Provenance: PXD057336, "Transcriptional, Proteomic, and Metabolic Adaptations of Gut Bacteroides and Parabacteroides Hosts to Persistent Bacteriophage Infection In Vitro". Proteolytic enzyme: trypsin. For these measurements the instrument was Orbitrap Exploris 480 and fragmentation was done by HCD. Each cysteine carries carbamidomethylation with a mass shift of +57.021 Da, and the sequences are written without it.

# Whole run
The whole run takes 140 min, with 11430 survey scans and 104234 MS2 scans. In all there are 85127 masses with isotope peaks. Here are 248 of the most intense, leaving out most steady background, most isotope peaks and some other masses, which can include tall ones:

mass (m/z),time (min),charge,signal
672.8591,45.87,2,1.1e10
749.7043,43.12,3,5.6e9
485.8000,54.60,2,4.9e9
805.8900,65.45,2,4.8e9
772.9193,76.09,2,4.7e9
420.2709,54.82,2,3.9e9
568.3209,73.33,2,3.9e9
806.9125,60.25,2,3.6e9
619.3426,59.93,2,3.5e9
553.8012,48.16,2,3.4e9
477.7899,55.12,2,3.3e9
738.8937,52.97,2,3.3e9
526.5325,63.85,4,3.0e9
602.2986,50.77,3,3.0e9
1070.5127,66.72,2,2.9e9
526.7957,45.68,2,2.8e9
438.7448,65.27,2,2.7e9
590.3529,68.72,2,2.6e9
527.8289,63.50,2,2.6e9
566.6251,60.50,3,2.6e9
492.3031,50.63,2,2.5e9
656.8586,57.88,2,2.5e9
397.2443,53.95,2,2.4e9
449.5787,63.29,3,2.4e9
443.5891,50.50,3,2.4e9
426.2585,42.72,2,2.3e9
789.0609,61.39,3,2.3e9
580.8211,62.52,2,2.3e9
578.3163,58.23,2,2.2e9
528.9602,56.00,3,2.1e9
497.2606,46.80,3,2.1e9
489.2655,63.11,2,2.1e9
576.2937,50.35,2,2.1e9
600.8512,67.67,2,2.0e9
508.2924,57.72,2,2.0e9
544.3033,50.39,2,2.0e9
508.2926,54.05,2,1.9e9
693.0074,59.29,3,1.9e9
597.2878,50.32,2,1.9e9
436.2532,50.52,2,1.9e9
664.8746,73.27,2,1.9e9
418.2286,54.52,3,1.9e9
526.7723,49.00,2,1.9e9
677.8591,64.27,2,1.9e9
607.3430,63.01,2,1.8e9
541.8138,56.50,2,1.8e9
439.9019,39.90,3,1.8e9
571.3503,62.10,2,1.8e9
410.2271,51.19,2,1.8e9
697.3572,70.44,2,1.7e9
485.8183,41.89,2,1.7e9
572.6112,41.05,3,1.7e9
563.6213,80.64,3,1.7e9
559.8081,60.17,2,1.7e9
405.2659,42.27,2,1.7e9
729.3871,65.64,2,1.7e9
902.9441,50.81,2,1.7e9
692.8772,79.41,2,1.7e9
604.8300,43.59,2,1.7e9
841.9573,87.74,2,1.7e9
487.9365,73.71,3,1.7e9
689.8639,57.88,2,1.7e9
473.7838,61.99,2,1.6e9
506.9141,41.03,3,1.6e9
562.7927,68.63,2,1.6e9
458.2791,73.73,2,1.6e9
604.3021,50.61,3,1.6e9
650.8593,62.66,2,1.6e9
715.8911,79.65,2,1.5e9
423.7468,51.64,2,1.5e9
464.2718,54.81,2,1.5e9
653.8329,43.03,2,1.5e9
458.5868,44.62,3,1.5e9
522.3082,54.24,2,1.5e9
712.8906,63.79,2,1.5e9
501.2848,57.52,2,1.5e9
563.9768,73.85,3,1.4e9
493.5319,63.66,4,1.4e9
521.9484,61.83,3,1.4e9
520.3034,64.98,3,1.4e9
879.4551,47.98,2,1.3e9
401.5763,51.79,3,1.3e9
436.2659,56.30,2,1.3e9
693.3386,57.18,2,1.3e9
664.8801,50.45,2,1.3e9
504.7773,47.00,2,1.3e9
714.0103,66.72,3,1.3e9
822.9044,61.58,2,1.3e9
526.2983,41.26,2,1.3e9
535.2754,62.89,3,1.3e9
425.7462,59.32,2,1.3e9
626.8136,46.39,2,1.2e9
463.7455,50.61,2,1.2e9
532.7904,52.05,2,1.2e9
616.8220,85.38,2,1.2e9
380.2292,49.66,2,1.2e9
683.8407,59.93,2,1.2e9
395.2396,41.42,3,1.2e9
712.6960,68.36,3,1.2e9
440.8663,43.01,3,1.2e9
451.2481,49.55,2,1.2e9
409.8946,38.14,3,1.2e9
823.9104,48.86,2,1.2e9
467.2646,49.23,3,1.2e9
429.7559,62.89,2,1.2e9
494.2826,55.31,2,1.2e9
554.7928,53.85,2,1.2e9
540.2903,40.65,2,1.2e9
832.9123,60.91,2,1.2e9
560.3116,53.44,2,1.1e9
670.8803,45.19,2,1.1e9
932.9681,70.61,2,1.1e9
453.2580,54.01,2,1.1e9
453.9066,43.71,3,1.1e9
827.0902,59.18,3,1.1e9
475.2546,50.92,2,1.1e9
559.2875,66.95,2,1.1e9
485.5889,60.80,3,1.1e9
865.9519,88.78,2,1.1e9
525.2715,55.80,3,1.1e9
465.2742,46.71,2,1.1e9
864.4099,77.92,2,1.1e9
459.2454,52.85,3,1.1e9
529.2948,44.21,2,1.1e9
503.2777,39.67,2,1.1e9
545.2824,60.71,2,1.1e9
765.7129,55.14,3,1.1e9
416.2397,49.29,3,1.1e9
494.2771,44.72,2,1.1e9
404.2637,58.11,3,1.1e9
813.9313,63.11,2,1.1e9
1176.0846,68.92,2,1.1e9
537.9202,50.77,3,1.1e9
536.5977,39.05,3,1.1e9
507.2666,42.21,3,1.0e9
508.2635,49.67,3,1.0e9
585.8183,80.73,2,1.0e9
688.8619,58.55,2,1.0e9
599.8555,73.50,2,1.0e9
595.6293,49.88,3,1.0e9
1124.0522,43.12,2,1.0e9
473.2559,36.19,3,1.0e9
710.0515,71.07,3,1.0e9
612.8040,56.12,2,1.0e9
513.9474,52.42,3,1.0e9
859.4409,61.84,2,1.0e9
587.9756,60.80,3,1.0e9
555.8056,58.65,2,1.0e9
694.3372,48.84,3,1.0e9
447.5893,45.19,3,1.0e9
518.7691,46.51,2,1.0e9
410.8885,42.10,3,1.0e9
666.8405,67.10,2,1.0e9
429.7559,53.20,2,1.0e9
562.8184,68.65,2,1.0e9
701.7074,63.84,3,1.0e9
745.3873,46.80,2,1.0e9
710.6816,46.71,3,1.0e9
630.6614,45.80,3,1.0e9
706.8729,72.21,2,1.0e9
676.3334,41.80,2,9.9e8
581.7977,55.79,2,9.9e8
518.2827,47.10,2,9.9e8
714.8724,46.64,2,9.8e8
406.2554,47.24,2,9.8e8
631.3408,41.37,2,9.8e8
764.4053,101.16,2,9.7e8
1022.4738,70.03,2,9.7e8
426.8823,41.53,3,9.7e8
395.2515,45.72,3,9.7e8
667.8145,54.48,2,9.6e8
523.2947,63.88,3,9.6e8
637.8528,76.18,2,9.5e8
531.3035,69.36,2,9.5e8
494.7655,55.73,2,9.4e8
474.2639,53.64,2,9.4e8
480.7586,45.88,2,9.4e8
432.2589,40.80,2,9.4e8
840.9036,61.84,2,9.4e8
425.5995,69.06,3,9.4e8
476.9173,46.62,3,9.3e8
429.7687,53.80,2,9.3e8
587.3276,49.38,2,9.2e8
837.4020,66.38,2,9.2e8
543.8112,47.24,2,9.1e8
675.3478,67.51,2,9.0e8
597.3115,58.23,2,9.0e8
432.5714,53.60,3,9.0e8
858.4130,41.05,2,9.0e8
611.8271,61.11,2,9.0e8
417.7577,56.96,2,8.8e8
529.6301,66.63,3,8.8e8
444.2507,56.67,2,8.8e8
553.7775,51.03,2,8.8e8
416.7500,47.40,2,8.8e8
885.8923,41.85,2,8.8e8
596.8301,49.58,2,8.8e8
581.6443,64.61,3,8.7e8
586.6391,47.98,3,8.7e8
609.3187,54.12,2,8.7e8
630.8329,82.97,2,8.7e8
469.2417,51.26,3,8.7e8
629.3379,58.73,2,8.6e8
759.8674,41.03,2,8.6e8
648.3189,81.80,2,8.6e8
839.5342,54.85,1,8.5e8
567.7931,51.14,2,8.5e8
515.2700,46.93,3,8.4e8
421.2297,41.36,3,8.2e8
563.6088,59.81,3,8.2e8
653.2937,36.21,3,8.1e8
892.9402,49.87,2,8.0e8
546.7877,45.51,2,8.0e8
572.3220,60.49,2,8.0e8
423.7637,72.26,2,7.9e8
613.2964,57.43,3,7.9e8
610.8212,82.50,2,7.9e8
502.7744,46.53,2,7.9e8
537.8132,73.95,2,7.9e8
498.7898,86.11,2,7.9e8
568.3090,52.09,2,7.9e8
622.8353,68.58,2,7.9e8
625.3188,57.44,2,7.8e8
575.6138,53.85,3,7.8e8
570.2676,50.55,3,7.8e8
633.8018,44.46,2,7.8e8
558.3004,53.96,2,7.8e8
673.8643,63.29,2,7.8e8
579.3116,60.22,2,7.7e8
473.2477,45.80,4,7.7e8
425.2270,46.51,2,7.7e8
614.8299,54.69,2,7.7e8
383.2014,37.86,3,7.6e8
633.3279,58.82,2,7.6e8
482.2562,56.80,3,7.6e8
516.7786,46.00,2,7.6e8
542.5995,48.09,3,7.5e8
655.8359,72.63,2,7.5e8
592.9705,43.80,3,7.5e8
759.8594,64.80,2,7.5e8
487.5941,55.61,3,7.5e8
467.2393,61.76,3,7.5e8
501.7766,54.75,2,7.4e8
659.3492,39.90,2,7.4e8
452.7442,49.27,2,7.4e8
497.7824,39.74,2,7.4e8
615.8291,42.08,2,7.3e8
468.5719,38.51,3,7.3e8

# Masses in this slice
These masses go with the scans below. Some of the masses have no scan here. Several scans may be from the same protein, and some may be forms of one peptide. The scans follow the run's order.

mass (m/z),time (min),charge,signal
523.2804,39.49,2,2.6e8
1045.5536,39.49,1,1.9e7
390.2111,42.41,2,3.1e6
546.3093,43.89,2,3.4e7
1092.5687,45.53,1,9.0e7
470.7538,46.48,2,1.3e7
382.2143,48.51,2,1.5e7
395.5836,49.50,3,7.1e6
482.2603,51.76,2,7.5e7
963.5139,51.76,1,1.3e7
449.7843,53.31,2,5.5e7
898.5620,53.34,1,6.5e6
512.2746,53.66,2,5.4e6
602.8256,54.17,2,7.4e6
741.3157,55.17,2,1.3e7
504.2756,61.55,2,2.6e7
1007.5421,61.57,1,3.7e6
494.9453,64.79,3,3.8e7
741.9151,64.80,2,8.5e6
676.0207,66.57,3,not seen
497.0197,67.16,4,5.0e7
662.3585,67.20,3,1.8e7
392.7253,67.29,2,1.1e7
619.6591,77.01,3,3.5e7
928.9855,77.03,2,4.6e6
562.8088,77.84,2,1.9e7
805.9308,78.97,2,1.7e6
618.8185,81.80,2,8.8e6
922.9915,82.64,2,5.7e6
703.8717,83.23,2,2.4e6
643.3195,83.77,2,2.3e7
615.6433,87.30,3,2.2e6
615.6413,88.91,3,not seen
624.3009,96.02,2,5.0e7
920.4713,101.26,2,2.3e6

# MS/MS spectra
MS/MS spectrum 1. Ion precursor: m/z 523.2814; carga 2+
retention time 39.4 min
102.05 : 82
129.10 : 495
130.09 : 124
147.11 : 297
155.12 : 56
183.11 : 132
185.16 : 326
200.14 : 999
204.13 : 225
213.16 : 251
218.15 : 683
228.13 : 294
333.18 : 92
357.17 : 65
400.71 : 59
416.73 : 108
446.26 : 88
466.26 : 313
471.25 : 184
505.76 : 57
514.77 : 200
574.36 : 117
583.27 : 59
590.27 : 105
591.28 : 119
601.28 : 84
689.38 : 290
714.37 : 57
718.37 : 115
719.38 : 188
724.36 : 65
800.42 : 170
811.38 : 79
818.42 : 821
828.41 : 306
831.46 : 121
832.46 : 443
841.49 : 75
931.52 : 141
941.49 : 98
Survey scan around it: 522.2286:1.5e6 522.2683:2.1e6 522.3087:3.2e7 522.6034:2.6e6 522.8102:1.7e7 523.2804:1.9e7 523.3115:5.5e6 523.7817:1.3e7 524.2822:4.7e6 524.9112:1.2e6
Best candidate: NLEDKLDAK
Reliability: 0.99
Source protein: Phenylalanine--tRNA ligase beta subunit (pheT, A0A6N2S8Z9, Bacteroides intestinalis)
Labelled peaks: immonium E = 102.05; y1-H2O = 129.10; y1-NH3 = 130.09; y1 = 147.11; a2 = 200.14; y2 = 218.15; b2 = 228.13; y3 = 333.18; y7-H2O++ = 400.71; y4 = 446.26; y8++ = 466.26; precursor-NH3++ = 514.77; y5 = 574.36; b5-NH3 = 583.27; y6 = 689.38; y7-H2O = 800.42; b7-NH3 = 811.38; y7 = 818.42; b7 = 828.41; y8 = 931.52

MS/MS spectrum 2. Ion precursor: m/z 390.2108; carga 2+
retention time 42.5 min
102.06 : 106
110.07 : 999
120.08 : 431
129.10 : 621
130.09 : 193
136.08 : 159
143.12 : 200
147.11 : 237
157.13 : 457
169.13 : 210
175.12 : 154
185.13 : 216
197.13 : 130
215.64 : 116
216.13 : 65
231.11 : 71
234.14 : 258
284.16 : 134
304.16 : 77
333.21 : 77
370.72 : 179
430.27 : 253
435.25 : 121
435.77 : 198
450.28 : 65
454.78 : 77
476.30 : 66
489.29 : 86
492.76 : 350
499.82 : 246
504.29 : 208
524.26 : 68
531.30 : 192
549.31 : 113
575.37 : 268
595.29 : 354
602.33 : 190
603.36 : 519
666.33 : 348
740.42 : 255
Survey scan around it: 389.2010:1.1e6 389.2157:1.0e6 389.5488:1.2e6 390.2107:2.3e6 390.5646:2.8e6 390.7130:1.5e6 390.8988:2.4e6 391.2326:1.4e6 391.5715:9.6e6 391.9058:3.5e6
Best candidate: LAAMM(+15.99)VK
Reliability: 0.55
Runners-up: LAAM(+15.99)MVK, 0.45
Same sequence; the site is what is uncertain.
Source protein: Phenylalanine--tRNA ligase beta subunit (pheT, A0A6N2S8Z9, Bacteroides intestinalis)
Labelled peaks (top candidate): y1-H2O = 129.10; y1-NH3 = 130.09; y1 = 147.11; a2 = 157.13; b2 = 185.13; y4 = 524.26; y5-CH4SO = 531.30; y5 = 595.29; y6-CH4SO = 602.33; y6 = 666.33
Further peaks fit a co-eluting peptide: RISFVHPVSK [z=3] - y2 = 234.14; y3 = 333.21; y4 = 430.27; b4 = 504.29; b5 = 603.36; b6 = 740.42

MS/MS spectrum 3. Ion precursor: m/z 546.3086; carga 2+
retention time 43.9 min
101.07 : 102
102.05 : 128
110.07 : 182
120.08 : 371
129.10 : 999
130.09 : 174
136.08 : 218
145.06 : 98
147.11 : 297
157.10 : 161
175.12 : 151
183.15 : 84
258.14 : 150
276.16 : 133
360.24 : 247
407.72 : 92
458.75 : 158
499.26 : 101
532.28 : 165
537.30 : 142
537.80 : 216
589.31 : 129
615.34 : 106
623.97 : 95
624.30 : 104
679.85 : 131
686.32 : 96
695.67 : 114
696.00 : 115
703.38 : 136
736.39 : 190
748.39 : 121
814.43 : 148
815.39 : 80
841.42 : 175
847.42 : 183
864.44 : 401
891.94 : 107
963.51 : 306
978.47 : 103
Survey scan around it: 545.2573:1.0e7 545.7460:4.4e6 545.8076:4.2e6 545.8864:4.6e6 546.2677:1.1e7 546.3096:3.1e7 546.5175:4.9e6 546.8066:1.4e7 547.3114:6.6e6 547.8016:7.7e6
Best candidate: KVQFAEIEK
Reliability: 0.99
Source protein: Phenylalanine--tRNA ligase beta subunit (pheT, A0A6N2S8Z9, Bacteroides intestinalis)
Labelled peaks: immonium Q = 101.07; immonium E = 102.05; immonium F = 120.08; y1-H2O = 129.10; y1-NH3 = 130.09; y1 = 147.11; y2-H2O = 258.14; precursor-H2O++ = 537.30; precursor-NH3++ = 537.80; y5 = 589.31; b6 = 703.38; y6 = 736.39; y7-NH3 = 847.42; y7 = 864.44; y8 = 963.51

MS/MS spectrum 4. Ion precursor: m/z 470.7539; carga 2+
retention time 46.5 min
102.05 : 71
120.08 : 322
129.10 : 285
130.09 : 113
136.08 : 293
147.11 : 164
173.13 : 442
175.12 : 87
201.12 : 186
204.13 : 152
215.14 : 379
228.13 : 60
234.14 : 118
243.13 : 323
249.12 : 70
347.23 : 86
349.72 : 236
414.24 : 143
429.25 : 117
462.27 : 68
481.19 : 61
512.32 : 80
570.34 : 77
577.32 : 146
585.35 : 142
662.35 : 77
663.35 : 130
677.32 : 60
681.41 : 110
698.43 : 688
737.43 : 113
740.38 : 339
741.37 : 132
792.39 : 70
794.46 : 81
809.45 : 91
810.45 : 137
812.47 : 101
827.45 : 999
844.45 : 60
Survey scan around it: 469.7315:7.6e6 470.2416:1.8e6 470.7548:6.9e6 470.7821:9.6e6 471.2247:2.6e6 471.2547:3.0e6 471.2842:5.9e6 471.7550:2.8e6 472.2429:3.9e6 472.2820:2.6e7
Best candidate: ISYTEISK
Reliability: 0.99
Source protein: Phenylalanine--tRNA ligase beta subunit (pheT, A0A6N2S8Z9, Bacteroides intestinalis)
Labelled peaks: immonium E = 102.05; y1-H2O = 129.10; y1-NH3 = 130.09; immonium Y = 136.08; y1 = 147.11; a2 = 173.13; b2 = 201.12; y2 = 234.14; y3 = 347.23; internal-SYTE = 481.19; y5 = 577.32; y6 = 740.38

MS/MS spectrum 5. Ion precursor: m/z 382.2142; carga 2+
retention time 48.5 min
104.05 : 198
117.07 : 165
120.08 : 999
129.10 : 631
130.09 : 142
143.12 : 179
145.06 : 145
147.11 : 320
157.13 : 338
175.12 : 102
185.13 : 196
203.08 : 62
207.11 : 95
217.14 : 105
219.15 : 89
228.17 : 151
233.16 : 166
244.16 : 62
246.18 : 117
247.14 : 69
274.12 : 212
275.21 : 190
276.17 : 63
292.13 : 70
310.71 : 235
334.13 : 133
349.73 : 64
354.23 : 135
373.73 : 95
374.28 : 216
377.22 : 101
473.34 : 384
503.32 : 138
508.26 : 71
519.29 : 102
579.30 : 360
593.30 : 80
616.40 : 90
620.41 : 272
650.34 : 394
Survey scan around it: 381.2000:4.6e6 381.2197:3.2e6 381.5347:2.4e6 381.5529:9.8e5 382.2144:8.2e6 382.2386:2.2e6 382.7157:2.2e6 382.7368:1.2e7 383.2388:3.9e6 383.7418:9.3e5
Best candidate: LAAMMVK
Reliability: 0.99
Source protein: Phenylalanine--tRNA ligase beta subunit (pheT, A0A6N2S8Z9, Bacteroides intestinalis)
Labelled peaks: immonium M = 104.05; y1-H2O = 129.10; y1-NH3 = 130.09; y1 = 147.11; a2 = 157.13; b2 = 185.13; a3 = 228.17; y2 = 246.18; internal-AAM = 274.12; internal-AMM = 334.13; y3 = 377.22; y4 = 508.26; y5 = 579.30; y6 = 650.34

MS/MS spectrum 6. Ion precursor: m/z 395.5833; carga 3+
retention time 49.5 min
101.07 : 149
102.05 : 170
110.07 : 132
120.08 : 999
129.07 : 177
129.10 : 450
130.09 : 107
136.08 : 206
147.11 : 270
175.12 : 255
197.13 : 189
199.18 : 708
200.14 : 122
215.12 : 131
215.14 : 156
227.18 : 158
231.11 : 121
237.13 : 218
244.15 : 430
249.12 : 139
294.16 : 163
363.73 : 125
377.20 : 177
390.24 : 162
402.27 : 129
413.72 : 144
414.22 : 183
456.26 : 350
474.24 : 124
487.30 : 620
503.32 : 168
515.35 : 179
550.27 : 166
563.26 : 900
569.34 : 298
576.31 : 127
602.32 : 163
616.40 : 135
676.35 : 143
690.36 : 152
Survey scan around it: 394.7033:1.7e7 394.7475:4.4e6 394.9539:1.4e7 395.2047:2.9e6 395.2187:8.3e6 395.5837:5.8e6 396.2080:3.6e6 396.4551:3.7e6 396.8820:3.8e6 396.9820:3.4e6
Best candidate: RDLALLIDKK
Reliability: 0.99
Source protein: Phenylalanine--tRNA ligase beta subunit (pheT, A0A6N2S8Z9, Bacteroides intestinalis)
Labelled peaks: y1-H2O = 129.10; y1-NH3 = 130.09; y1 = 147.11; b4 = 456.26; y4 = 503.32; b5 = 569.34; y5 = 616.40

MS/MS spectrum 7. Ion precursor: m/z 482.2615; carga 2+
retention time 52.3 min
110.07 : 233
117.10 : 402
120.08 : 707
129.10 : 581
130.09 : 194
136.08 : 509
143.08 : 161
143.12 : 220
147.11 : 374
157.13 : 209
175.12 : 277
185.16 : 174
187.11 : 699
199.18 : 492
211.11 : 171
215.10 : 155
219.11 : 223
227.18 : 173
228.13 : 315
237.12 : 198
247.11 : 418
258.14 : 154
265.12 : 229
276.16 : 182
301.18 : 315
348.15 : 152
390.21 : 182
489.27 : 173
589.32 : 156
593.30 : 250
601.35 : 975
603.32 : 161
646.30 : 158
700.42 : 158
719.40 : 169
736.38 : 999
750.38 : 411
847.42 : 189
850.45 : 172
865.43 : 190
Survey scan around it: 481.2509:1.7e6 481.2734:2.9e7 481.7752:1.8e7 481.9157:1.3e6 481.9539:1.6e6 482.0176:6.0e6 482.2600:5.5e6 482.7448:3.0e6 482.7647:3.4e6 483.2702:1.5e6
Relative to scan 3, this peptide measures about 128.09 Da lighter. The peaks in common include scan 3's y1, y5 and y6.
Best candidate: VQFAEIEK
Reliability: 0.99
Source protein: Phenylalanine--tRNA ligase beta subunit (pheT, A0A6N2S8Z9, Bacteroides intestinalis)
Labelled peaks: immonium F = 120.08; y1-H2O = 129.10; y1-NH3 = 130.09; y1 = 147.11; b2-NH3 = 211.11; b2 = 228.13; y2-H2O = 258.14; y2 = 276.16; internal-FAE = 348.15; y5 = 589.32; y6 = 736.38; y7-NH3 = 847.42

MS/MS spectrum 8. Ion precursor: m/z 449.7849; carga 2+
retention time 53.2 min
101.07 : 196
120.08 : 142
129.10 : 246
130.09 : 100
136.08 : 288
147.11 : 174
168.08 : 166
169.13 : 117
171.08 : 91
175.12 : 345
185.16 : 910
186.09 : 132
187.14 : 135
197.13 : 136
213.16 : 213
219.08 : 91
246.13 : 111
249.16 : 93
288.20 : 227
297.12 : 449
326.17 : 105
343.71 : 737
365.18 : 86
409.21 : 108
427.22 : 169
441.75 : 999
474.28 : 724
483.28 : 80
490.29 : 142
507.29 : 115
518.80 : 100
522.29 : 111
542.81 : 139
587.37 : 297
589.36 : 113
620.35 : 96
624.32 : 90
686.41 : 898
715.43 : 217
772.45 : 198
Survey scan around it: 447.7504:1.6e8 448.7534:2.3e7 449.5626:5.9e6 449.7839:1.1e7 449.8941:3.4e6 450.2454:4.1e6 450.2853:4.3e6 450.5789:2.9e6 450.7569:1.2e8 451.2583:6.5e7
Best candidate: VIPVETIK
Reliability: 0.98
Source protein: Phenylalanine--tRNA ligase beta subunit (pheT, A0A6N2S8Z9, Bacteroides intestinalis)
Labelled peaks: y1-H2O = 129.10; y1-NH3 = 130.09; y1 = 147.11; a2 = 185.16; b2 = 213.16; internal-PVE = 326.17; y6++ = 343.71; internal-PVET = 427.22; y4 = 490.29; y5 = 589.36; y6 = 686.41
Further peaks fit a co-eluting peptide: QGQIWIR [z=2] - y1 = 175.12; b2 = 186.09; y2 = 288.20; y3 = 474.28; y4 = 587.37; y5 = 715.43; y6 = 772.45

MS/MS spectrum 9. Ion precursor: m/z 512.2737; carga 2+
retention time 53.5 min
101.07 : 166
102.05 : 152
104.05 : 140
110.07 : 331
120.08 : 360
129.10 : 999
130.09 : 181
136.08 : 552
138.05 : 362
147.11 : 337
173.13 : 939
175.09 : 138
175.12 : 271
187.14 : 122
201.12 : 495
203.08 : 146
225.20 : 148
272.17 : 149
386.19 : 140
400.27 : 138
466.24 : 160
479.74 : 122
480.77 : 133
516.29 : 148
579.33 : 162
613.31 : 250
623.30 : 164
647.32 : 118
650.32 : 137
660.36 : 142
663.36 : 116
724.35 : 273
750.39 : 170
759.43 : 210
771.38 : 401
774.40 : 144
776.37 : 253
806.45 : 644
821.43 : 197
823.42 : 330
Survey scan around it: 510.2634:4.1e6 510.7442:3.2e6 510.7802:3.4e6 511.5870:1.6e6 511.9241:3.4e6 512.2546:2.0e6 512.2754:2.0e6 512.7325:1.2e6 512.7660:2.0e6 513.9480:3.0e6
Best candidate: SIVTSLEM(+15.99)K
Reliability: 0.99
Source protein: Phenylalanine--tRNA ligase beta subunit (pheT, A0A6N2S8Z9, Bacteroides intestinalis)
Labelled peaks: immonium E = 102.05; immonium M = 104.05; y1-H2O = 129.10; y1-NH3 = 130.09; y1 = 147.11; a2 = 173.13; b2 = 201.12; y5 = 623.30; y6-CH4SO = 660.36; y6 = 724.35; y7 = 823.42

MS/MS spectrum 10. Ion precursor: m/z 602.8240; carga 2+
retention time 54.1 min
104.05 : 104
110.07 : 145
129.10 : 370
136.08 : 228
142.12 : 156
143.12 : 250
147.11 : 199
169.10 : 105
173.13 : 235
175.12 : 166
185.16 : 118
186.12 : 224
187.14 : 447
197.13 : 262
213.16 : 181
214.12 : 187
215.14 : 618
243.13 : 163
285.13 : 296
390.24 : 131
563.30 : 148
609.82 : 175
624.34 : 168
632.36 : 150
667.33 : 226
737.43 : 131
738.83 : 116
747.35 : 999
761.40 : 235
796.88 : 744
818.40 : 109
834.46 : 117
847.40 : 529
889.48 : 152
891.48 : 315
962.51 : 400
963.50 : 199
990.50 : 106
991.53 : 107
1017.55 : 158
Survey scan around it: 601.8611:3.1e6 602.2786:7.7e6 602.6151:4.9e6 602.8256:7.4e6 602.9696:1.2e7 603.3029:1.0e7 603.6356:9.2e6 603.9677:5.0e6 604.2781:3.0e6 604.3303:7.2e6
Best candidate: ELAGGTISSEIK
Reliability: 0.90
Source protein: Phenylalanine--tRNA ligase beta subunit (pheT, A0A6N2S8Z9, Bacteroides intestinalis)
Labelled peaks: y1-H2O = 129.10; y1 = 147.11; a2 = 215.14; b2 = 243.13; y5 = 563.30; b7-H2O = 624.34; y8 = 834.46; y9 = 891.48; y10 = 962.51

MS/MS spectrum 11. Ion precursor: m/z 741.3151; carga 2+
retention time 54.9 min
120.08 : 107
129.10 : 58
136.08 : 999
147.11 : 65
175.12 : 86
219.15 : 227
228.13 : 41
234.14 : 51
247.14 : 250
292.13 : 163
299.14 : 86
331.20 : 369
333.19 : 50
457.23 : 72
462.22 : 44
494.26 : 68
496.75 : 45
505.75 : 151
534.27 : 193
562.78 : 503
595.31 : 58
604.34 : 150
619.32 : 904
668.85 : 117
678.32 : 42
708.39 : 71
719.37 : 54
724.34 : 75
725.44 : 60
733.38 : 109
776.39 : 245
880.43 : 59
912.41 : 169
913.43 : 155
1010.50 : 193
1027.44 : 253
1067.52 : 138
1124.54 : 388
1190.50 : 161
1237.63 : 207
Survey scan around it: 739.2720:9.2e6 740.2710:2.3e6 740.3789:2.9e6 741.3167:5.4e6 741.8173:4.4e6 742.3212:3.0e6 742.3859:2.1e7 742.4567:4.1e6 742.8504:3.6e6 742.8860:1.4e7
Best candidate: AGYYDGMETYPSK
Reliability: 0.99
Source protein: Phenylalanine--tRNA ligase beta subunit (pheT, A0A6N2S8Z9, Bacteroides intestinalis)
Labelled peaks: y1-H2O = 129.10; immonium Y = 136.08; y1 = 147.11; y2 = 234.14; b3 = 292.13; y3 = 331.20; y4 = 494.26; y5 = 595.31; y8 = 912.41; y9 = 1027.44; y10 = 1190.50

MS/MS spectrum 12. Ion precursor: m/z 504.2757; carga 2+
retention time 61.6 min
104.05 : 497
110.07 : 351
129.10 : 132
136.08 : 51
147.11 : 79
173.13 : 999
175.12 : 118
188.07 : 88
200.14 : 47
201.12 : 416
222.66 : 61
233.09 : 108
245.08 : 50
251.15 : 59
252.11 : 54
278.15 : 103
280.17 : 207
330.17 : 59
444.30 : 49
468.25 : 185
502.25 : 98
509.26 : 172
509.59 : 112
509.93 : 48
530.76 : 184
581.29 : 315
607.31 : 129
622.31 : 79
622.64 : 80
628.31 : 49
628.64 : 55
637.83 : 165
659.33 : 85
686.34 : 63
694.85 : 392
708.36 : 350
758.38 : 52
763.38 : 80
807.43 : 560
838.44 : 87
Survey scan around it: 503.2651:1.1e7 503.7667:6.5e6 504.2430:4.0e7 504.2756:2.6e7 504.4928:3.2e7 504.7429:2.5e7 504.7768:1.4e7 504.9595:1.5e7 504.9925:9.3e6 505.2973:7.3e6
Against scan 9, the neutral mass is about 16.00 Da lighter. Recurring here: scan 9's b2 and y1. Shifted by that mass: that scan's y5 to 607.31, y6 to 708.36, y7 to 807.43.
Best candidate: SIVTSLEMK
Reliability: 0.98
Source protein: Phenylalanine--tRNA ligase beta subunit (pheT, A0A6N2S8Z9, Bacteroides intestinalis)
Labelled peaks: immonium M = 104.05; y1-H2O = 129.10; y1 = 147.11; a2 = 173.13; b2 = 201.12; y2 = 278.15; y5 = 607.31; y6 = 708.36; y7 = 807.43

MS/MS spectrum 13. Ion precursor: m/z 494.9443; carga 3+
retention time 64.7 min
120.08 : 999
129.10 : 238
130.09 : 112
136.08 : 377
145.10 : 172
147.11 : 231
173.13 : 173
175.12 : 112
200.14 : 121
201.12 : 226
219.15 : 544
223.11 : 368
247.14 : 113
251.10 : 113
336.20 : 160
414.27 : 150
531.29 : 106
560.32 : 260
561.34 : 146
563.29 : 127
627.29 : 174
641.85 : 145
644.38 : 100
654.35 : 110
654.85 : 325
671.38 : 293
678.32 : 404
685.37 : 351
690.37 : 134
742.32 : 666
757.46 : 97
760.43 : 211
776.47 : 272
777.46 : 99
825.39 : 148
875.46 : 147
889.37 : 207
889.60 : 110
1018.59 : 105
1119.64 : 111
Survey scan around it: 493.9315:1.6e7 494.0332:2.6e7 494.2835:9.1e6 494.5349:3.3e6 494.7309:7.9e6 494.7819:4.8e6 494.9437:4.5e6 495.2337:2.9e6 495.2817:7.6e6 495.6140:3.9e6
Compared with scan 4, the neutral mass is about 542.32 Da heavier. Recurring here: scan 4's b2 and y1. Moved by the same mass: that scan's y2 to 776.47 (y7 here), y5 to 1119.64 (y10 here).
Best candidate: ISYTEISKFPAVK
Reliability: 0.99
Source protein: Phenylalanine--tRNA ligase beta subunit (pheT, A0A6N2S8Z9, Bacteroides intestinalis)
Labelled peaks: immonium F = 120.08; y1-H2O = 129.10; y1-NH3 = 130.09; immonium Y = 136.08; y1 = 147.11; a2 = 173.13; b2 = 201.12; internal-SY-CO = 223.11; internal-SY = 251.10; a3 = 336.20; y4 = 414.27; y10++ = 560.32; y5 = 561.34; y11++ = 641.85; y12++ = 685.37; y7 = 776.47; y9 = 1018.59; y10 = 1119.64

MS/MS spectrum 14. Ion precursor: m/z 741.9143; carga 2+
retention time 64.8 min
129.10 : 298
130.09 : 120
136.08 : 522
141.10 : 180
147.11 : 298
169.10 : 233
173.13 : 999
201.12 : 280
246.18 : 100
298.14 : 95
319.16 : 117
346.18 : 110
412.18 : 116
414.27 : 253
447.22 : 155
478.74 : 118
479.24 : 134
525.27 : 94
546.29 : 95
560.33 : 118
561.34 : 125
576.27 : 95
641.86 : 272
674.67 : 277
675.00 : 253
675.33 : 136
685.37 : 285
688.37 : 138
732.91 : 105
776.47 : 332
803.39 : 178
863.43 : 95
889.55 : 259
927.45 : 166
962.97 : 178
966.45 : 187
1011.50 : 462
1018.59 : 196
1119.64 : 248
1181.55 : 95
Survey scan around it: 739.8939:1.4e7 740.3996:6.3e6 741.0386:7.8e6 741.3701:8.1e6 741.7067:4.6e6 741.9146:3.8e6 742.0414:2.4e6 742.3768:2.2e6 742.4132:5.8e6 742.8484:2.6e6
Same neutral mass as scan 13, at another charge and at about the same time. Shared peaks include scan 13's y4, y5, y7, y9, y10, y10++, y11++ and y12++.
Best candidate: ISYTEISKFPAVK
Reliability: 0.99
Source protein: Phenylalanine--tRNA ligase beta subunit (pheT, A0A6N2S8Z9, Bacteroides intestinalis)
Labelled peaks: y1-H2O = 129.10; y1-NH3 = 130.09; immonium Y = 136.08; internal-PA-CO = 141.10; y1 = 147.11; internal-PA = 169.10; a2 = 173.13; b2 = 201.12; y2 = 246.18; b3-H2O = 346.18; y4 = 414.27; b4-H2O = 447.22; y10++ = 560.33; y5 = 561.34; b5-H2O = 576.27; y11++ = 641.86; y12++ = 685.37; precursor-H2O++ = 732.91; y7 = 776.47; y8 = 889.55; y9 = 1018.59; y10 = 1119.64
Further peaks fit a co-eluting peptide: SIPAENITSKDVYDAAVQGDK [z=3] - y3 = 319.16; y5 = 546.29; y7 = 688.37; y8 = 803.39; y9 = 966.45

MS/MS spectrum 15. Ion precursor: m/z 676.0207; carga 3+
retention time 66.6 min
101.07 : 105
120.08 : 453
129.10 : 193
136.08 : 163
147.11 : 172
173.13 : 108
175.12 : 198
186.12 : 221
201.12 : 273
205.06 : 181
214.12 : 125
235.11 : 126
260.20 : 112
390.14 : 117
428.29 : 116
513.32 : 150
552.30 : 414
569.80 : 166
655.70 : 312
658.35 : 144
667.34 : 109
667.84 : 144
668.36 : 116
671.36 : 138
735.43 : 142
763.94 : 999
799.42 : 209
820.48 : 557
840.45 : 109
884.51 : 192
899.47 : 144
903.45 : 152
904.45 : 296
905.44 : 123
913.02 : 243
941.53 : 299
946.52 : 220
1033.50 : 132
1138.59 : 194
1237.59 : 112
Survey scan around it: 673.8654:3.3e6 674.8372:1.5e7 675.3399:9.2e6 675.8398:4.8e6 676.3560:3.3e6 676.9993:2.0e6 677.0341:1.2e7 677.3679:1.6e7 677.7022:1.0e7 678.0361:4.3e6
Best candidate: EVSLFDVYEGKNLEAGKK
Reliability: 0.60
Source protein: Phenylalanine--tRNA ligase beta subunit (pheT, A0A6N2S8Z9, Bacteroides intestinalis), if the peptide is right
Labelled peaks: immonium F = 120.08; y1-H2O = 129.10; immonium Y = 136.08; y1 = 147.11; a2 = 201.12; y12++ = 668.36; y14++ = 799.42; y16++ = 899.47

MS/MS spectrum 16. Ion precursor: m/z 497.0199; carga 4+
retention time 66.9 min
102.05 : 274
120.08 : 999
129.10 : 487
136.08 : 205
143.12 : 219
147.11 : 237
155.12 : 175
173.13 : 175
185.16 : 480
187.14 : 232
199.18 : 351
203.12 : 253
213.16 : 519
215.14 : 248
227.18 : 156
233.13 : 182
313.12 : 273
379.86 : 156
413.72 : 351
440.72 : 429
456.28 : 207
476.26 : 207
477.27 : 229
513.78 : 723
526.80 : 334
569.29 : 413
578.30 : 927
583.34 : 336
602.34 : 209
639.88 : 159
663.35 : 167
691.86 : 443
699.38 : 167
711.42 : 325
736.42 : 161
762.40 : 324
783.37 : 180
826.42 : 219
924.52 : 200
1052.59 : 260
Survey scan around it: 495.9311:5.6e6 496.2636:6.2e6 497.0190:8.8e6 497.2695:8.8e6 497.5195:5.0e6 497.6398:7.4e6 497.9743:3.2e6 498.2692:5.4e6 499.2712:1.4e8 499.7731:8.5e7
Best candidate: QTLLFGGLESISHNANRK
Reliability: 0.90
Source protein: Phenylalanine--tRNA ligase beta subunit (pheT, A0A6N2S8Z9, Bacteroides intestinalis)
Labelled peaks: immonium E = 102.05; immonium F = 120.08; y1-H2O = 129.10; y1 = 147.11; internal-TL-CO = 187.14; internal-LL-CO = 199.18; internal-TL = 215.14; internal-LL = 227.18; y7++ = 413.72; b4 = 456.28; y9++ = 513.78; y10-H2O++ = 569.29; y10++ = 578.30; y5 = 602.34; y12++ = 663.35; y13++ = 691.86; b7-H2O = 699.38; y7 = 826.42

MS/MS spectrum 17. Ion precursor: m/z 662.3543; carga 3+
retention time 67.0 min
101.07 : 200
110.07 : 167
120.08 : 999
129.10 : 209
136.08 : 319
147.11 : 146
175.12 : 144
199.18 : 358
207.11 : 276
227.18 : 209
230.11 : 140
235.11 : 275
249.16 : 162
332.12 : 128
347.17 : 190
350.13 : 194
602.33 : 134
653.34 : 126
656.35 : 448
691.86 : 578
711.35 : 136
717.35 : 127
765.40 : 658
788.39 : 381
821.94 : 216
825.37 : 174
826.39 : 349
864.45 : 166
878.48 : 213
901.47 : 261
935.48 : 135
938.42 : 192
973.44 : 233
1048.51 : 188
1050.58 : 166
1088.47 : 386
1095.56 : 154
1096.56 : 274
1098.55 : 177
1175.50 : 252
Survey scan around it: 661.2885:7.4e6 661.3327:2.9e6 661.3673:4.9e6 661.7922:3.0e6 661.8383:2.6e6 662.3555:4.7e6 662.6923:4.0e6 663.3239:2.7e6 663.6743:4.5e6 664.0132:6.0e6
Same neutral mass as scan 16, in a different charge state and at about the same time. The peaks in common include scan 16's y1, y5 and y13++.
Best candidate: QTLLFGGLESISHNANRK
Reliability: 0.90
Source protein: Phenylalanine--tRNA ligase beta subunit (pheT, A0A6N2S8Z9, Bacteroides intestinalis)
Labelled peaks: a1 = 101.07; immonium H = 110.07; immonium F = 120.08; y1-H2O = 129.10; y1 = 147.11; b2 = 230.11; y5 = 602.33; precursor-H2O+++ = 656.35; y13++ = 691.86; y14++ = 765.40; y15++ = 821.94; y16++ = 878.48
Further peaks fit a co-eluting peptide: LYM(+15.99)IADNDVVR [z=2] - y1 = 175.12; y6 = 717.35; y7 = 788.39; y8 = 901.47; y9 = 1048.51

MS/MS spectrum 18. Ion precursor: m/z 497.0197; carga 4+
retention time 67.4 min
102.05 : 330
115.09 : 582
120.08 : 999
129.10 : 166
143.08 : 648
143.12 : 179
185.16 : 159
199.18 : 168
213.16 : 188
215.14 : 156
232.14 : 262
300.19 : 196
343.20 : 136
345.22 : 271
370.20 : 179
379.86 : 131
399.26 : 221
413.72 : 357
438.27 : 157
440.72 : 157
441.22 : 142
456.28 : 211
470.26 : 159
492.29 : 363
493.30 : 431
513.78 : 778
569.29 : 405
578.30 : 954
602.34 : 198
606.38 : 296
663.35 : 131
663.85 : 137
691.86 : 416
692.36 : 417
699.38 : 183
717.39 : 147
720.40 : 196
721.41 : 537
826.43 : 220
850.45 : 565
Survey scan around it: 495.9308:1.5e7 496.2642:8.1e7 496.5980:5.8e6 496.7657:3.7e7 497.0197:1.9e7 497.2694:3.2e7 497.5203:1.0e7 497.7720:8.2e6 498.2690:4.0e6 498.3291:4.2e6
The same precursor as scan 16 and at about the same time. The peaks in common include that scan's b4, y5, y7, y7++, y9++, y10++, y12++ and y13++.
Best candidate: QTLLFGGLESISHNANRK
Reliability: 0.99
Source protein: Phenylalanine--tRNA ligase beta subunit (pheT, A0A6N2S8Z9, Bacteroides intestinalis)
Labelled peaks: immonium E = 102.05; immonium F = 120.08; y1-H2O = 129.10; internal-TL = 215.14; b3 = 343.20; y6++ = 370.20; y7++ = 413.72; b4-H2O = 438.27; b4 = 456.28; y8++ = 470.26; y9++ = 513.78; y10-H2O++ = 569.29; y10++ = 578.30; y5 = 602.34; y12++ = 663.35; y12++ M+1 = 663.85; y13++ = 691.86; b13++ = 692.36; b7-H2O = 699.38; b7 = 717.39; y7 = 826.43

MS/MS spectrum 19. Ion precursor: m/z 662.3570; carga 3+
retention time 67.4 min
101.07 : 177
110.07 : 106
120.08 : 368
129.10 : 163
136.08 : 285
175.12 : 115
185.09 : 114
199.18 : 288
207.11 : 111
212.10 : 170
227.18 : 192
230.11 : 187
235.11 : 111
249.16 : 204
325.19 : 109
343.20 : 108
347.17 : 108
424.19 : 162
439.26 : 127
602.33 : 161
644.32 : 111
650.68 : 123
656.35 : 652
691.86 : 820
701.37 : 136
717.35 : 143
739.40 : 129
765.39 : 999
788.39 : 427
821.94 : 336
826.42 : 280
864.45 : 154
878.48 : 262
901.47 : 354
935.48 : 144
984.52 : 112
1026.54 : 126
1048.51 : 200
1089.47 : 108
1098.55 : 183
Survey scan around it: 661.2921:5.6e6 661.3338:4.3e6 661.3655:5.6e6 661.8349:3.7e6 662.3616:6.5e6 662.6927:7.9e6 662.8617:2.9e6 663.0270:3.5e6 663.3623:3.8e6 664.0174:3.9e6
The same neutral mass as scan 18, in a different charge state and at about the same time. Recurring here: that scan's b3, y5, y7 and y13++.
Best candidate: QTLLFGGLESISHNANRK
Reliability: 0.90
Source protein: Phenylalanine--tRNA ligase beta subunit (pheT, A0A6N2S8Z9, Bacteroides intestinalis)
Labelled peaks: a1 = 101.07; immonium H = 110.07; immonium F = 120.08; y1-H2O = 129.10; internal-LL-CO = 199.18; b2-H2O = 212.10; internal-LL = 227.18; b2 = 230.11; b3-H2O = 325.19; b3 = 343.20; b4-NH3 = 439.26; y5 = 602.33; precursor-H2O+++ = 656.35; y13++ = 691.86; y6 = 739.40; y14++ = 765.39; y15++ = 821.94; y7 = 826.42; y16++ = 878.48; y9 = 1026.54
Further peaks fit a co-eluting peptide: LYM(+15.99)IADNDVVR [z=2] - y1 = 175.12; b3 = 424.19; y6 = 717.35; y7 = 788.39; y8 = 901.47; y9 = 1048.51

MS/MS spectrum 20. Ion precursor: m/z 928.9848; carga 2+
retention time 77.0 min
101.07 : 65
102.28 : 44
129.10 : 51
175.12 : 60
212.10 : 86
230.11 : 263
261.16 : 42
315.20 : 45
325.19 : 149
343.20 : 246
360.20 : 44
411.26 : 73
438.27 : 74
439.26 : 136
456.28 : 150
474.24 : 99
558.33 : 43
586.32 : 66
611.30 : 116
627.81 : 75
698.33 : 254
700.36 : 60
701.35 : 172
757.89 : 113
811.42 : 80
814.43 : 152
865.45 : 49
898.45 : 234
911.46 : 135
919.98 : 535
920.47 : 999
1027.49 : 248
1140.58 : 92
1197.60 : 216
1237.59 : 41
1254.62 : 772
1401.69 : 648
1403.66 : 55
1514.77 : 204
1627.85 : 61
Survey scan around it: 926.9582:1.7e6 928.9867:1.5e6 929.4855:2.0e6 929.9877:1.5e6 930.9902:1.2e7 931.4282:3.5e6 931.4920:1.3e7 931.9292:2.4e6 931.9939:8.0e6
Compared with scan 17, the neutral mass is about 128.09 Da lighter. Recurring here: that scan's b2. Moved by the same mass, divided by the ion's charge: that scan's y5 to 474.24 (y4 here), y13++ to 627.81 (y12++ here), y14++ to 701.35 (y13++ here), y15++ to 757.89 (y14++ here), y16++ to 814.43 (y15++ here).
Best candidate: QTLLFGGLESISHNANR
Reliability: 0.99
Source protein: Phenylalanine--tRNA ligase beta subunit (pheT, A0A6N2S8Z9, Bacteroides intestinalis)
Labelled peaks: a1 = 101.07; y1 = 175.12; b2-H2O = 212.10; b2 = 230.11; internal-LF = 261.16; a3 = 315.20; b3-H2O = 325.19; b3 = 343.20; y3 = 360.20; b4-H2O = 438.27; b4-NH3 = 439.26; b4 = 456.28; y4 = 474.24; b5-NH3 = 586.32; y5 = 611.30; y12++ = 627.81; y6 = 698.33; b7-NH3 = 700.36; y13++ = 701.35; y14++ = 757.89; y7 = 811.42; y15++ = 814.43; y8 = 898.45; precursor-H2O++ = 919.98; precursor-NH3++ = 920.47; y9 = 1027.49; y10 = 1140.58; y11 = 1197.60; y12-NH3 = 1237.59; y12 = 1254.62; y13 = 1401.69; y14 = 1514.77; y15 = 1627.85

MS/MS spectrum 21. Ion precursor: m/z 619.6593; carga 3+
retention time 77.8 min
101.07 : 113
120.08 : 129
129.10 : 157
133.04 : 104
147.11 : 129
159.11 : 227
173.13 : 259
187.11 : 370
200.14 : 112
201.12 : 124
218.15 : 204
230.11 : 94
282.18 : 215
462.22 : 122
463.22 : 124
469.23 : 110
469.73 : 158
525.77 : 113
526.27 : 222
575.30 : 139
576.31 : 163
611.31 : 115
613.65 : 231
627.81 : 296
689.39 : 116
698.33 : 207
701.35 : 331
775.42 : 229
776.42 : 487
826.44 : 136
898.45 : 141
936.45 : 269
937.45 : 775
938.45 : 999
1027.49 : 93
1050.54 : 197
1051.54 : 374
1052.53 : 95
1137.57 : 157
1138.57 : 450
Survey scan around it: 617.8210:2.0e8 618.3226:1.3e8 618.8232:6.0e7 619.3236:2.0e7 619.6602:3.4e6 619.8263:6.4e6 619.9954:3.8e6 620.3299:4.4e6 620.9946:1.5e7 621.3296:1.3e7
The same neutral mass as scan 20, at another charge. Recurring here: scan 20's b2, y5, y6, y8, y9, y12++ and y13++.
Best candidate: QTLLFGGLESISHNANR
Reliability: 0.90
Source protein: Phenylalanine--tRNA ligase beta subunit (pheT, A0A6N2S8Z9, Bacteroides intestinalis)
Labelled peaks: a1 = 101.07; immonium F = 120.08; b2 = 230.11; y5 = 611.31; precursor-H2O+++ = 613.65; y12++ = 627.81; y6 = 698.33; y13++ = 701.35; y8 = 898.45; y9 = 1027.49

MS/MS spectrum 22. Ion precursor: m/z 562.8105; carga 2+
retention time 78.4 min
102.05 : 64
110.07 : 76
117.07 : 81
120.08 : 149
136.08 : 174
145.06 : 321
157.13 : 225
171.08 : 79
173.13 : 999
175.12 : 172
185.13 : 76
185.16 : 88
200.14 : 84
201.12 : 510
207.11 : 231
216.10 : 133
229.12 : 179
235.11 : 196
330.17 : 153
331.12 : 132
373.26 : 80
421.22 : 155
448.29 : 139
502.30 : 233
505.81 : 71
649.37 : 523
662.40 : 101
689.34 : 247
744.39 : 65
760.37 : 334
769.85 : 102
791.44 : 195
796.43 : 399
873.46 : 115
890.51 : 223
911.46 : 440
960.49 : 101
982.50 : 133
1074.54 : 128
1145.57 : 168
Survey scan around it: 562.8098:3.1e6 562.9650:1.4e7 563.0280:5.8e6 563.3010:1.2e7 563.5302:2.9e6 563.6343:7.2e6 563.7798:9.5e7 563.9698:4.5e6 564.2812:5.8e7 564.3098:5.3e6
Best candidate: AYVENIFLR
Reliability: 0.99
Source protein: Phenylalanine--tRNA ligase beta subunit (pheT, A0A6N2S8Z9, Bacteroides intestinalis)
Labelled peaks: immonium E = 102.05; immonium F = 120.08; immonium Y = 136.08; y1 = 175.12; a2 = 207.11; b2 = 235.11; y5 = 662.40; y6 = 791.44; y7 = 890.51
Further peaks fit a co-eluting peptide: SGADFFEVVR [z=2] - b2 = 145.06; b3 = 216.10; b4 = 331.12; y3 = 373.26; y4 = 502.30; y5 = 649.37; y6 = 796.43; y7 = 911.46; y8 = 982.50

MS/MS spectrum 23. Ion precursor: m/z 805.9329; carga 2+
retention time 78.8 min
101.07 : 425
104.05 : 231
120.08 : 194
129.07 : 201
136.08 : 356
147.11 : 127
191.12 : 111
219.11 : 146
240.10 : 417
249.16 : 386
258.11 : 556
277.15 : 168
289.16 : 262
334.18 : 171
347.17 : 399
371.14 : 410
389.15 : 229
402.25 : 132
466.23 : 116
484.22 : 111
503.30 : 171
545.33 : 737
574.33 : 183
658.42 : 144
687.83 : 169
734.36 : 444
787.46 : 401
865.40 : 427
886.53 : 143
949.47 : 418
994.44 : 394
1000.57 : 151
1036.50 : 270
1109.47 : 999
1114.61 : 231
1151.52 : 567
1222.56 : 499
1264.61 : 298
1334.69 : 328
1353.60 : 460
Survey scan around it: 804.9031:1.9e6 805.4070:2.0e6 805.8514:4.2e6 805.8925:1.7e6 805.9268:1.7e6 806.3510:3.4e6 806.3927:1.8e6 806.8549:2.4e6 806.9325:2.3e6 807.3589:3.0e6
Best candidate: IYGYNNVEIPSTLK
Reliability: 0.90
Source protein: Phenylalanine--tRNA ligase beta subunit (pheT, A0A6N2S8Z9, Bacteroides intestinalis)
Labelled peaks: immonium Y = 136.08; y1 = 147.11; a2 = 249.16; b2 = 277.15; b3 = 334.18; y5 = 545.33; y6 = 658.42; y7 = 787.46; y8 = 886.53; y9 = 1000.57; y10 = 1114.61; y12 = 1334.69
Further peaks fit a co-eluting peptide: EQMLDEMCATLGGR [z=2] - b2 = 258.11; y3 = 289.16; b3 = 389.15; y4 = 402.25; y5 = 503.30; y6 = 574.33; y7 = 734.36; y8 = 865.40; y9 = 994.44; y10 = 1109.47; y11 = 1222.56; y12 = 1353.60

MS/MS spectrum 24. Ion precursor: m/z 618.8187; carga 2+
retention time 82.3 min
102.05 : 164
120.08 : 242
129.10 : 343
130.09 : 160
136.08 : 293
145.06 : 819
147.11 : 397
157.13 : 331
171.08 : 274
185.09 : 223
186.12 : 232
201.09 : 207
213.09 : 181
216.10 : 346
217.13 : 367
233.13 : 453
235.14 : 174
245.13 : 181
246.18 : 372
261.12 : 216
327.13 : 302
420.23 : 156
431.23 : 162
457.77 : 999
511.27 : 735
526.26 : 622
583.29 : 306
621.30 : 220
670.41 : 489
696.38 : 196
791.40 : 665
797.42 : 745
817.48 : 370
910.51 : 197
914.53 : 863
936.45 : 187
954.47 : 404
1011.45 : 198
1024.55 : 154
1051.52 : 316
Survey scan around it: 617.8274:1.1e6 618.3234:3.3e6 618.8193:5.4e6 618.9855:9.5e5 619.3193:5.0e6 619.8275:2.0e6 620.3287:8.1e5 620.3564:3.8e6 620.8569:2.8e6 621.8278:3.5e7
Best candidate: DPNITIYCLK
Reliability: 0.99
Source protein: Phenylalanine--tRNA ligase beta subunit (pheT, A0A6N2S8Z9, Bacteroides intestinalis)
Labelled peaks: y1-H2O = 129.10; y1-NH3 = 130.09; immonium Y = 136.08; y1 = 147.11; a2 = 185.09; b2 = 213.09; b3 = 327.13; y3 = 420.23; y4 = 583.29; y5 = 696.38; y6 = 797.42; y7 = 910.51; y8 = 1024.55

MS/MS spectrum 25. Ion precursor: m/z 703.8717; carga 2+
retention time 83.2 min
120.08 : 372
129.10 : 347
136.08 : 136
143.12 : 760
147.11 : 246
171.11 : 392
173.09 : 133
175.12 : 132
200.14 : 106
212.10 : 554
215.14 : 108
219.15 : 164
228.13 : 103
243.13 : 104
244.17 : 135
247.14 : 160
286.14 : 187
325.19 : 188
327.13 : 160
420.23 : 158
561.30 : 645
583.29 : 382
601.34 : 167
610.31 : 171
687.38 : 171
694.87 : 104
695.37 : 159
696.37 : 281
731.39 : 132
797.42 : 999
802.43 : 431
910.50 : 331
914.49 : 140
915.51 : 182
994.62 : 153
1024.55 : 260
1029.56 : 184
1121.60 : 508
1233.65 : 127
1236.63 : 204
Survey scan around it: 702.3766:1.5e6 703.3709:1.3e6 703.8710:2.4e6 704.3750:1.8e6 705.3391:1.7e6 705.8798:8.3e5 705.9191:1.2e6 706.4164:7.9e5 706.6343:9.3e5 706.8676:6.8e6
Relative to scan 24, this peptide measures about 170.11 Da heavier. Recurring here: that scan's y1, y3, y4, y5, y6, y7 and y8.
Best candidate: GIDPNITIYCLK
Reliability: 0.99
Source protein: Phenylalanine--tRNA ligase beta subunit (pheT, A0A6N2S8Z9, Bacteroides intestinalis)
Labelled peaks: y1-H2O = 129.10; immonium Y = 136.08; a2 = 143.12; y1 = 147.11; b2 = 171.11; internal-NI-CO = 200.14; internal-PN = 212.10; internal-IT = 215.14; internal-NI = 228.13; b3 = 286.14; internal-PNI = 325.19; internal-DPN = 327.13; y3 = 420.23; y9++ = 561.30; y4 = 583.29; b6 = 610.31; precursor-H2O++ = 694.87; precursor-H2O++ M+1 = 695.37; y5 = 696.37; y6 = 797.42; y7 = 910.50; y8 = 1024.55; y9 = 1121.60; y10 = 1236.63

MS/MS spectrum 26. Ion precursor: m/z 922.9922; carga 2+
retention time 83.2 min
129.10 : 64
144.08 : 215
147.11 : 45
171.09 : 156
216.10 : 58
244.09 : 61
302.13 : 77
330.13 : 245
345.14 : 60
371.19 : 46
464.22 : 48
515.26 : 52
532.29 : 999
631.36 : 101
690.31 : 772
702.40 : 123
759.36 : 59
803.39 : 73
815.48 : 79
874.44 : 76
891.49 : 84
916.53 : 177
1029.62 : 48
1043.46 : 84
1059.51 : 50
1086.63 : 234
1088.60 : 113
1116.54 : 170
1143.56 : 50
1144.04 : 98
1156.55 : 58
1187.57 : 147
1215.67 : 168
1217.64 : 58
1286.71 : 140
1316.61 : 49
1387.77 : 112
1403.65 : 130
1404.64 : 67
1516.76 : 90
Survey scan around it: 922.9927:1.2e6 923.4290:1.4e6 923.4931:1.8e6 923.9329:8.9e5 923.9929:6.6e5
Best candidate: ITNETAEGLTLAVPPYR
Reliability: 0.99
Source protein: Phenylalanine--tRNA ligase beta subunit (pheT, A0A6N2S8Z9, Bacteroides intestinalis)
Labelled peaks: internal-TN = 216.10; internal-NE = 244.09; internal-TNE = 345.14; internal-AEGL = 371.19; y4-NH3 = 515.26; y4 = 532.29; y5 = 631.36; y6 = 702.40; b7 = 759.36; y7 = 815.48; y8 = 916.53; y9 = 1029.62; y10 = 1086.63; y11 = 1215.67; y12 = 1286.71; y13 = 1387.77

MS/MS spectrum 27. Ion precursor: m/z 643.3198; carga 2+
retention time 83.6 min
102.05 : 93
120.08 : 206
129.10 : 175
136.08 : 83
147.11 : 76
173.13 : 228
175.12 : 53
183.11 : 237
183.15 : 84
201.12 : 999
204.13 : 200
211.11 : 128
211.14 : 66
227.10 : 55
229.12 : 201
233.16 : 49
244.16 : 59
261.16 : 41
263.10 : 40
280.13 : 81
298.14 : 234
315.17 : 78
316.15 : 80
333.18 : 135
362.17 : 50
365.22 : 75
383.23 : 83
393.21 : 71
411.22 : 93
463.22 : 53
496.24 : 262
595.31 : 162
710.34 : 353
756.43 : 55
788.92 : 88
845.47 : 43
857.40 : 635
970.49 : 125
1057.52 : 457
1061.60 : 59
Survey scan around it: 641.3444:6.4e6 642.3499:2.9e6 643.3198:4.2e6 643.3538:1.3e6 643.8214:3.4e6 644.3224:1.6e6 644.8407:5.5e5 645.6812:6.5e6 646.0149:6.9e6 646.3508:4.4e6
Best candidate: EVSLFDVYEGK
Reliability: 0.99
Source protein: Phenylalanine--tRNA ligase beta subunit (pheT, A0A6N2S8Z9, Bacteroides intestinalis)
Labelled peaks: a1 = 102.05; immonium F = 120.08; y1-H2O = 129.10; immonium Y = 136.08; y1 = 147.11; a2 = 201.12; y2 = 204.13; b2-H2O = 211.11; b2 = 229.12; internal-LF-CO = 233.16; internal-LF = 261.16; internal-FD = 263.10; b3-H2O = 298.14; y3-H2O = 315.17; b3 = 316.15; y3 = 333.18; internal-FDV = 362.17; b4-H2O = 411.22; internal-SLFD = 463.22; y4 = 496.24; y5 = 595.31; y6 = 710.34; y7 = 857.40; y8 = 970.49; y9 = 1057.52

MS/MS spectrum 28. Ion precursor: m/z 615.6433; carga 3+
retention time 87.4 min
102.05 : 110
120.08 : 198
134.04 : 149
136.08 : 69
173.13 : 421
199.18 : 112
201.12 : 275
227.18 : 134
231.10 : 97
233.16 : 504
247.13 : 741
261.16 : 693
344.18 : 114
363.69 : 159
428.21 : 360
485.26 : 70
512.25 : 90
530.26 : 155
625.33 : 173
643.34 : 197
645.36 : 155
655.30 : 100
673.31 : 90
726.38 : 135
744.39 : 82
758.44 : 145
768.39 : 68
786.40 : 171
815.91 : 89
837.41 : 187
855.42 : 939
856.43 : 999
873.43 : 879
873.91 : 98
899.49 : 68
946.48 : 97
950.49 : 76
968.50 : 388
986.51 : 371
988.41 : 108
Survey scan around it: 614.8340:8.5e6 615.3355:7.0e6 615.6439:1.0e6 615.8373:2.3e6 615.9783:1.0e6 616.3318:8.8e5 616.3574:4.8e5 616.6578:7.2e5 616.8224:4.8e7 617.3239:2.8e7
Best candidate: VDVQRDCDVIEDILR
Reliability: 0.90
Source protein: Phenylalanine--tRNA ligase beta subunit (pheT, A0A6N2S8Z9, Bacteroides intestinalis)
Labelled peaks: immonium E = 102.05; y5 = 645.36; y6 = 758.44; y13++ = 815.91; y14++ = 873.43; b8 = 988.41

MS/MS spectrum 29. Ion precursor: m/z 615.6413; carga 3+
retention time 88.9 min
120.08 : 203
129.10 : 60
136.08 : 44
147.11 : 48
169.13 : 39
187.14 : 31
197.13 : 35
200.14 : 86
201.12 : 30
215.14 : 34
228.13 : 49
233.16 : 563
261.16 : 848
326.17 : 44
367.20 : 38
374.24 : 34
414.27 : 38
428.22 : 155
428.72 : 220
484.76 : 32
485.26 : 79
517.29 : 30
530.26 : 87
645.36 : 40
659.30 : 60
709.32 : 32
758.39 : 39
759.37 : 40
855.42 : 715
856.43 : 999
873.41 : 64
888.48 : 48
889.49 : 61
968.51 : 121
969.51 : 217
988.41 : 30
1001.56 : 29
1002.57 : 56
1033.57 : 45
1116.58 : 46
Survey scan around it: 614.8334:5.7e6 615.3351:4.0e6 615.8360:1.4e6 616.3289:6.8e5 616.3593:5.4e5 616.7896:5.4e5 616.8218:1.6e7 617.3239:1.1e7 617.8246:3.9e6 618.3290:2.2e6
Same precursor as scan 28. Shared peaks include scan 28's b8, y5 and y14++.
Best candidate: VDVQRDCDVIEDILR
Reliability: 0.60
Source protein: Phenylalanine--tRNA ligase beta subunit (pheT, A0A6N2S8Z9, Bacteroides intestinalis), if the peptide is right
Labelled peaks: y5 = 645.36; y14++ = 873.41; b8 = 988.41
Further peaks fit a co-eluting peptide: LFIPVEYGYK [z=2] - y1 = 147.11; b2 = 261.16; y3 = 367.20; b3 = 374.24; y4 = 530.26; y7 = 855.42; y8 = 968.51

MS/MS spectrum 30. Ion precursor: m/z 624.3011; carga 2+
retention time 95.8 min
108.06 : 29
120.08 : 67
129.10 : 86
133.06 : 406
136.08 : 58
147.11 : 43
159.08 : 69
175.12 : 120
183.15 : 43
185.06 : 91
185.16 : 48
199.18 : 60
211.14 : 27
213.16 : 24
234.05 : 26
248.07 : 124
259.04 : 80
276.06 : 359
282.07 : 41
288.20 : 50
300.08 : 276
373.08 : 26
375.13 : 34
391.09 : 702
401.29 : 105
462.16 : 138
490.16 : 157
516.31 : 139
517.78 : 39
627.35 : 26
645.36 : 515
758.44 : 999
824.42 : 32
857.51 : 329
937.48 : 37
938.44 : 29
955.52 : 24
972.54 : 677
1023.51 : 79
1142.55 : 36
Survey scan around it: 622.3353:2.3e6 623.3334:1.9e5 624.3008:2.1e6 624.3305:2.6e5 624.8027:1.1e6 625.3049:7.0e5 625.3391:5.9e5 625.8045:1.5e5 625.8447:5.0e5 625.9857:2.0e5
Against scan 28, this peptide measures about 597.32 Da lighter. Shared peaks include scan 28's y5 and y6. Moved by the same mass: that scan's b8 to 391.09 (b3 here).
Best candidate: DCDVIEDILR
Reliability: 0.99
Source protein: Phenylalanine--tRNA ligase beta subunit (pheT, A0A6N2S8Z9, Bacteroides intestinalis)
Labelled peaks: y1 = 175.12; internal-VI-CO = 185.16; internal-VI = 213.16; a2 = 248.07; b2 = 276.06; y2 = 288.20; b3-H2O = 373.08; internal-CDV = 375.13; b3 = 391.09; y3 = 401.29; a4 = 462.16; b4 = 490.16; y4 = 516.31; y5-H2O = 627.35; y5 = 645.36; y6 = 758.44; y7 = 857.51; y8-NH3 = 955.52; y8 = 972.54

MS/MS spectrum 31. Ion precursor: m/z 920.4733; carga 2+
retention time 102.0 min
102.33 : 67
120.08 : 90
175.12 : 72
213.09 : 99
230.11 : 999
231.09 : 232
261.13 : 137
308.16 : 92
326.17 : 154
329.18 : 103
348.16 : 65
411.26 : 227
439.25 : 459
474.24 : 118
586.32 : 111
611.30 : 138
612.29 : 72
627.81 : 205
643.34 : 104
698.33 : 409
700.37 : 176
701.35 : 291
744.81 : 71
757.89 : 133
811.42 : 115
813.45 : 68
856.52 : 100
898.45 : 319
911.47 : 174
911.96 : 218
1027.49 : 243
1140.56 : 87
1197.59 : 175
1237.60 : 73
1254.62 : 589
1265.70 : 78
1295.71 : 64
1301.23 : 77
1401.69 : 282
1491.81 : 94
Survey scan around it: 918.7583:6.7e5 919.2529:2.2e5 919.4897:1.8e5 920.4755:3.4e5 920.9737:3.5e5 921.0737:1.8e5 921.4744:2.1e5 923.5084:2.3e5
Relative to scan 20, the neutral mass is about 17.02 Da lighter. Shared peaks include scan 20's y9, y10, y11, y12, y12++, y13, y13++ and y14++. Moved by the same mass: that scan's b2 to 213.09, b3 to 326.17, b4 to 439.25.
Best candidate: (-17.03)-QTLLFGGLESISHNANR
Reliability: 0.99
Source protein: Phenylalanine--tRNA ligase beta subunit (pheT, A0A6N2S8Z9, Bacteroides intestinalis)
Labelled peaks: immonium F = 120.08; y1 = 175.12; b2 = 213.09; b3-H2O = 308.16; b3 = 326.17; a4 = 411.26; b4 = 439.25; y4 = 474.24; b5 = 586.32; y5 = 611.30; y12++ = 627.81; b6 = 643.34; y6 = 698.33; b7 = 700.37; y13++ = 701.35; y14++ = 757.89; y7 = 811.42; b8 = 813.45; y8 = 898.45; precursor-H2O++ = 911.47; precursor-NH3++ = 911.96; y9 = 1027.49; y10 = 1140.56; y11 = 1197.59; y12-NH3 = 1237.60; y12 = 1254.62; y13 = 1401.69

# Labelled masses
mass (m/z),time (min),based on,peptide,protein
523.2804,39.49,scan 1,NLEDKLDAK,pheT
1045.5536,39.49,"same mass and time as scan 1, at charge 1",NLEDKLDAK,pheT
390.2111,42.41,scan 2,LAAMM(+15.99)VK (site uncertain),pheT
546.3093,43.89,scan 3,KVQFAEIEK,pheT
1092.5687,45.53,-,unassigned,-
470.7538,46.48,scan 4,ISYTEISK,pheT
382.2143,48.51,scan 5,LAAMMVK,pheT
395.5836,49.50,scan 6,RDLALLIDKK,pheT
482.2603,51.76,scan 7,VQFAEIEK,pheT
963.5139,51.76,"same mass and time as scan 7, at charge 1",VQFAEIEK,pheT
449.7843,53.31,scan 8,VIPVETIK,pheT
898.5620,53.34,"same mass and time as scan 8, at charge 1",VIPVETIK,pheT
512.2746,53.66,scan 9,SIVTSLEM(+15.99)K,pheT
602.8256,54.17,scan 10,ELAGGTISSEIK,pheT
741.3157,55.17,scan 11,AGYYDGMETYPSK,pheT
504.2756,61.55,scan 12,SIVTSLEMK,pheT
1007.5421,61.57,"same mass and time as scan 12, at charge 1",SIVTSLEMK,pheT
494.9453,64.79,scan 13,ISYTEISKFPAVK,pheT
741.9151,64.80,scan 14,ISYTEISKFPAVK,pheT
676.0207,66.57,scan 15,EVSLFDVYEGKNLEAGKK (uncertain),"pheT, if the peptide is right"
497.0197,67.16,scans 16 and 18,QTLLFGGLESISHNANRK,pheT
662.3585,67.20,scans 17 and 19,QTLLFGGLESISHNANRK,pheT
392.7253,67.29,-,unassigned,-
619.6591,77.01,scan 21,QTLLFGGLESISHNANR,pheT
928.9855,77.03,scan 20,QTLLFGGLESISHNANR,pheT
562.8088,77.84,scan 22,AYVENIFLR,pheT
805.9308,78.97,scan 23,IYGYNNVEIPSTLK,pheT
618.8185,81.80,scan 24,DPNITIYCLK,pheT
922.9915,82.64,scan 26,ITNETAEGLTLAVPPYR,pheT
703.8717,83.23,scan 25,GIDPNITIYCLK,pheT
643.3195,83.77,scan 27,EVSLFDVYEGK,pheT
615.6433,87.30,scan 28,VDVQRDCDVIEDILR,pheT
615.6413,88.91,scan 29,VDVQRDCDVIEDILR (uncertain),"pheT, if the peptide is right"
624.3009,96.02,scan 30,DCDVIEDILR,pheT
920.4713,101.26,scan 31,(-17.03)-QTLLFGGLESISHNANR,pheT

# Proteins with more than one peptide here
- Scans 1, 2, 3, 4, 5, 6, 7, 8, 9, 10, 11, 12, 13, 14, 16, 17, 18, 19, 20, 21, 22, 23, 24, 25, 26, 27, 28, 30 and 31: 21 peptides of Phenylalanine--tRNA ligase beta subunit (pheT, A0A6N2S8Z9, Bacteroides intestinalis). These scans cover residues 376-406, 432-494, 533-545, 563-580, 642-650, 721-751, 763-773 and 810-818 of its 820 residues. Scans 15 and 29 may belong here too.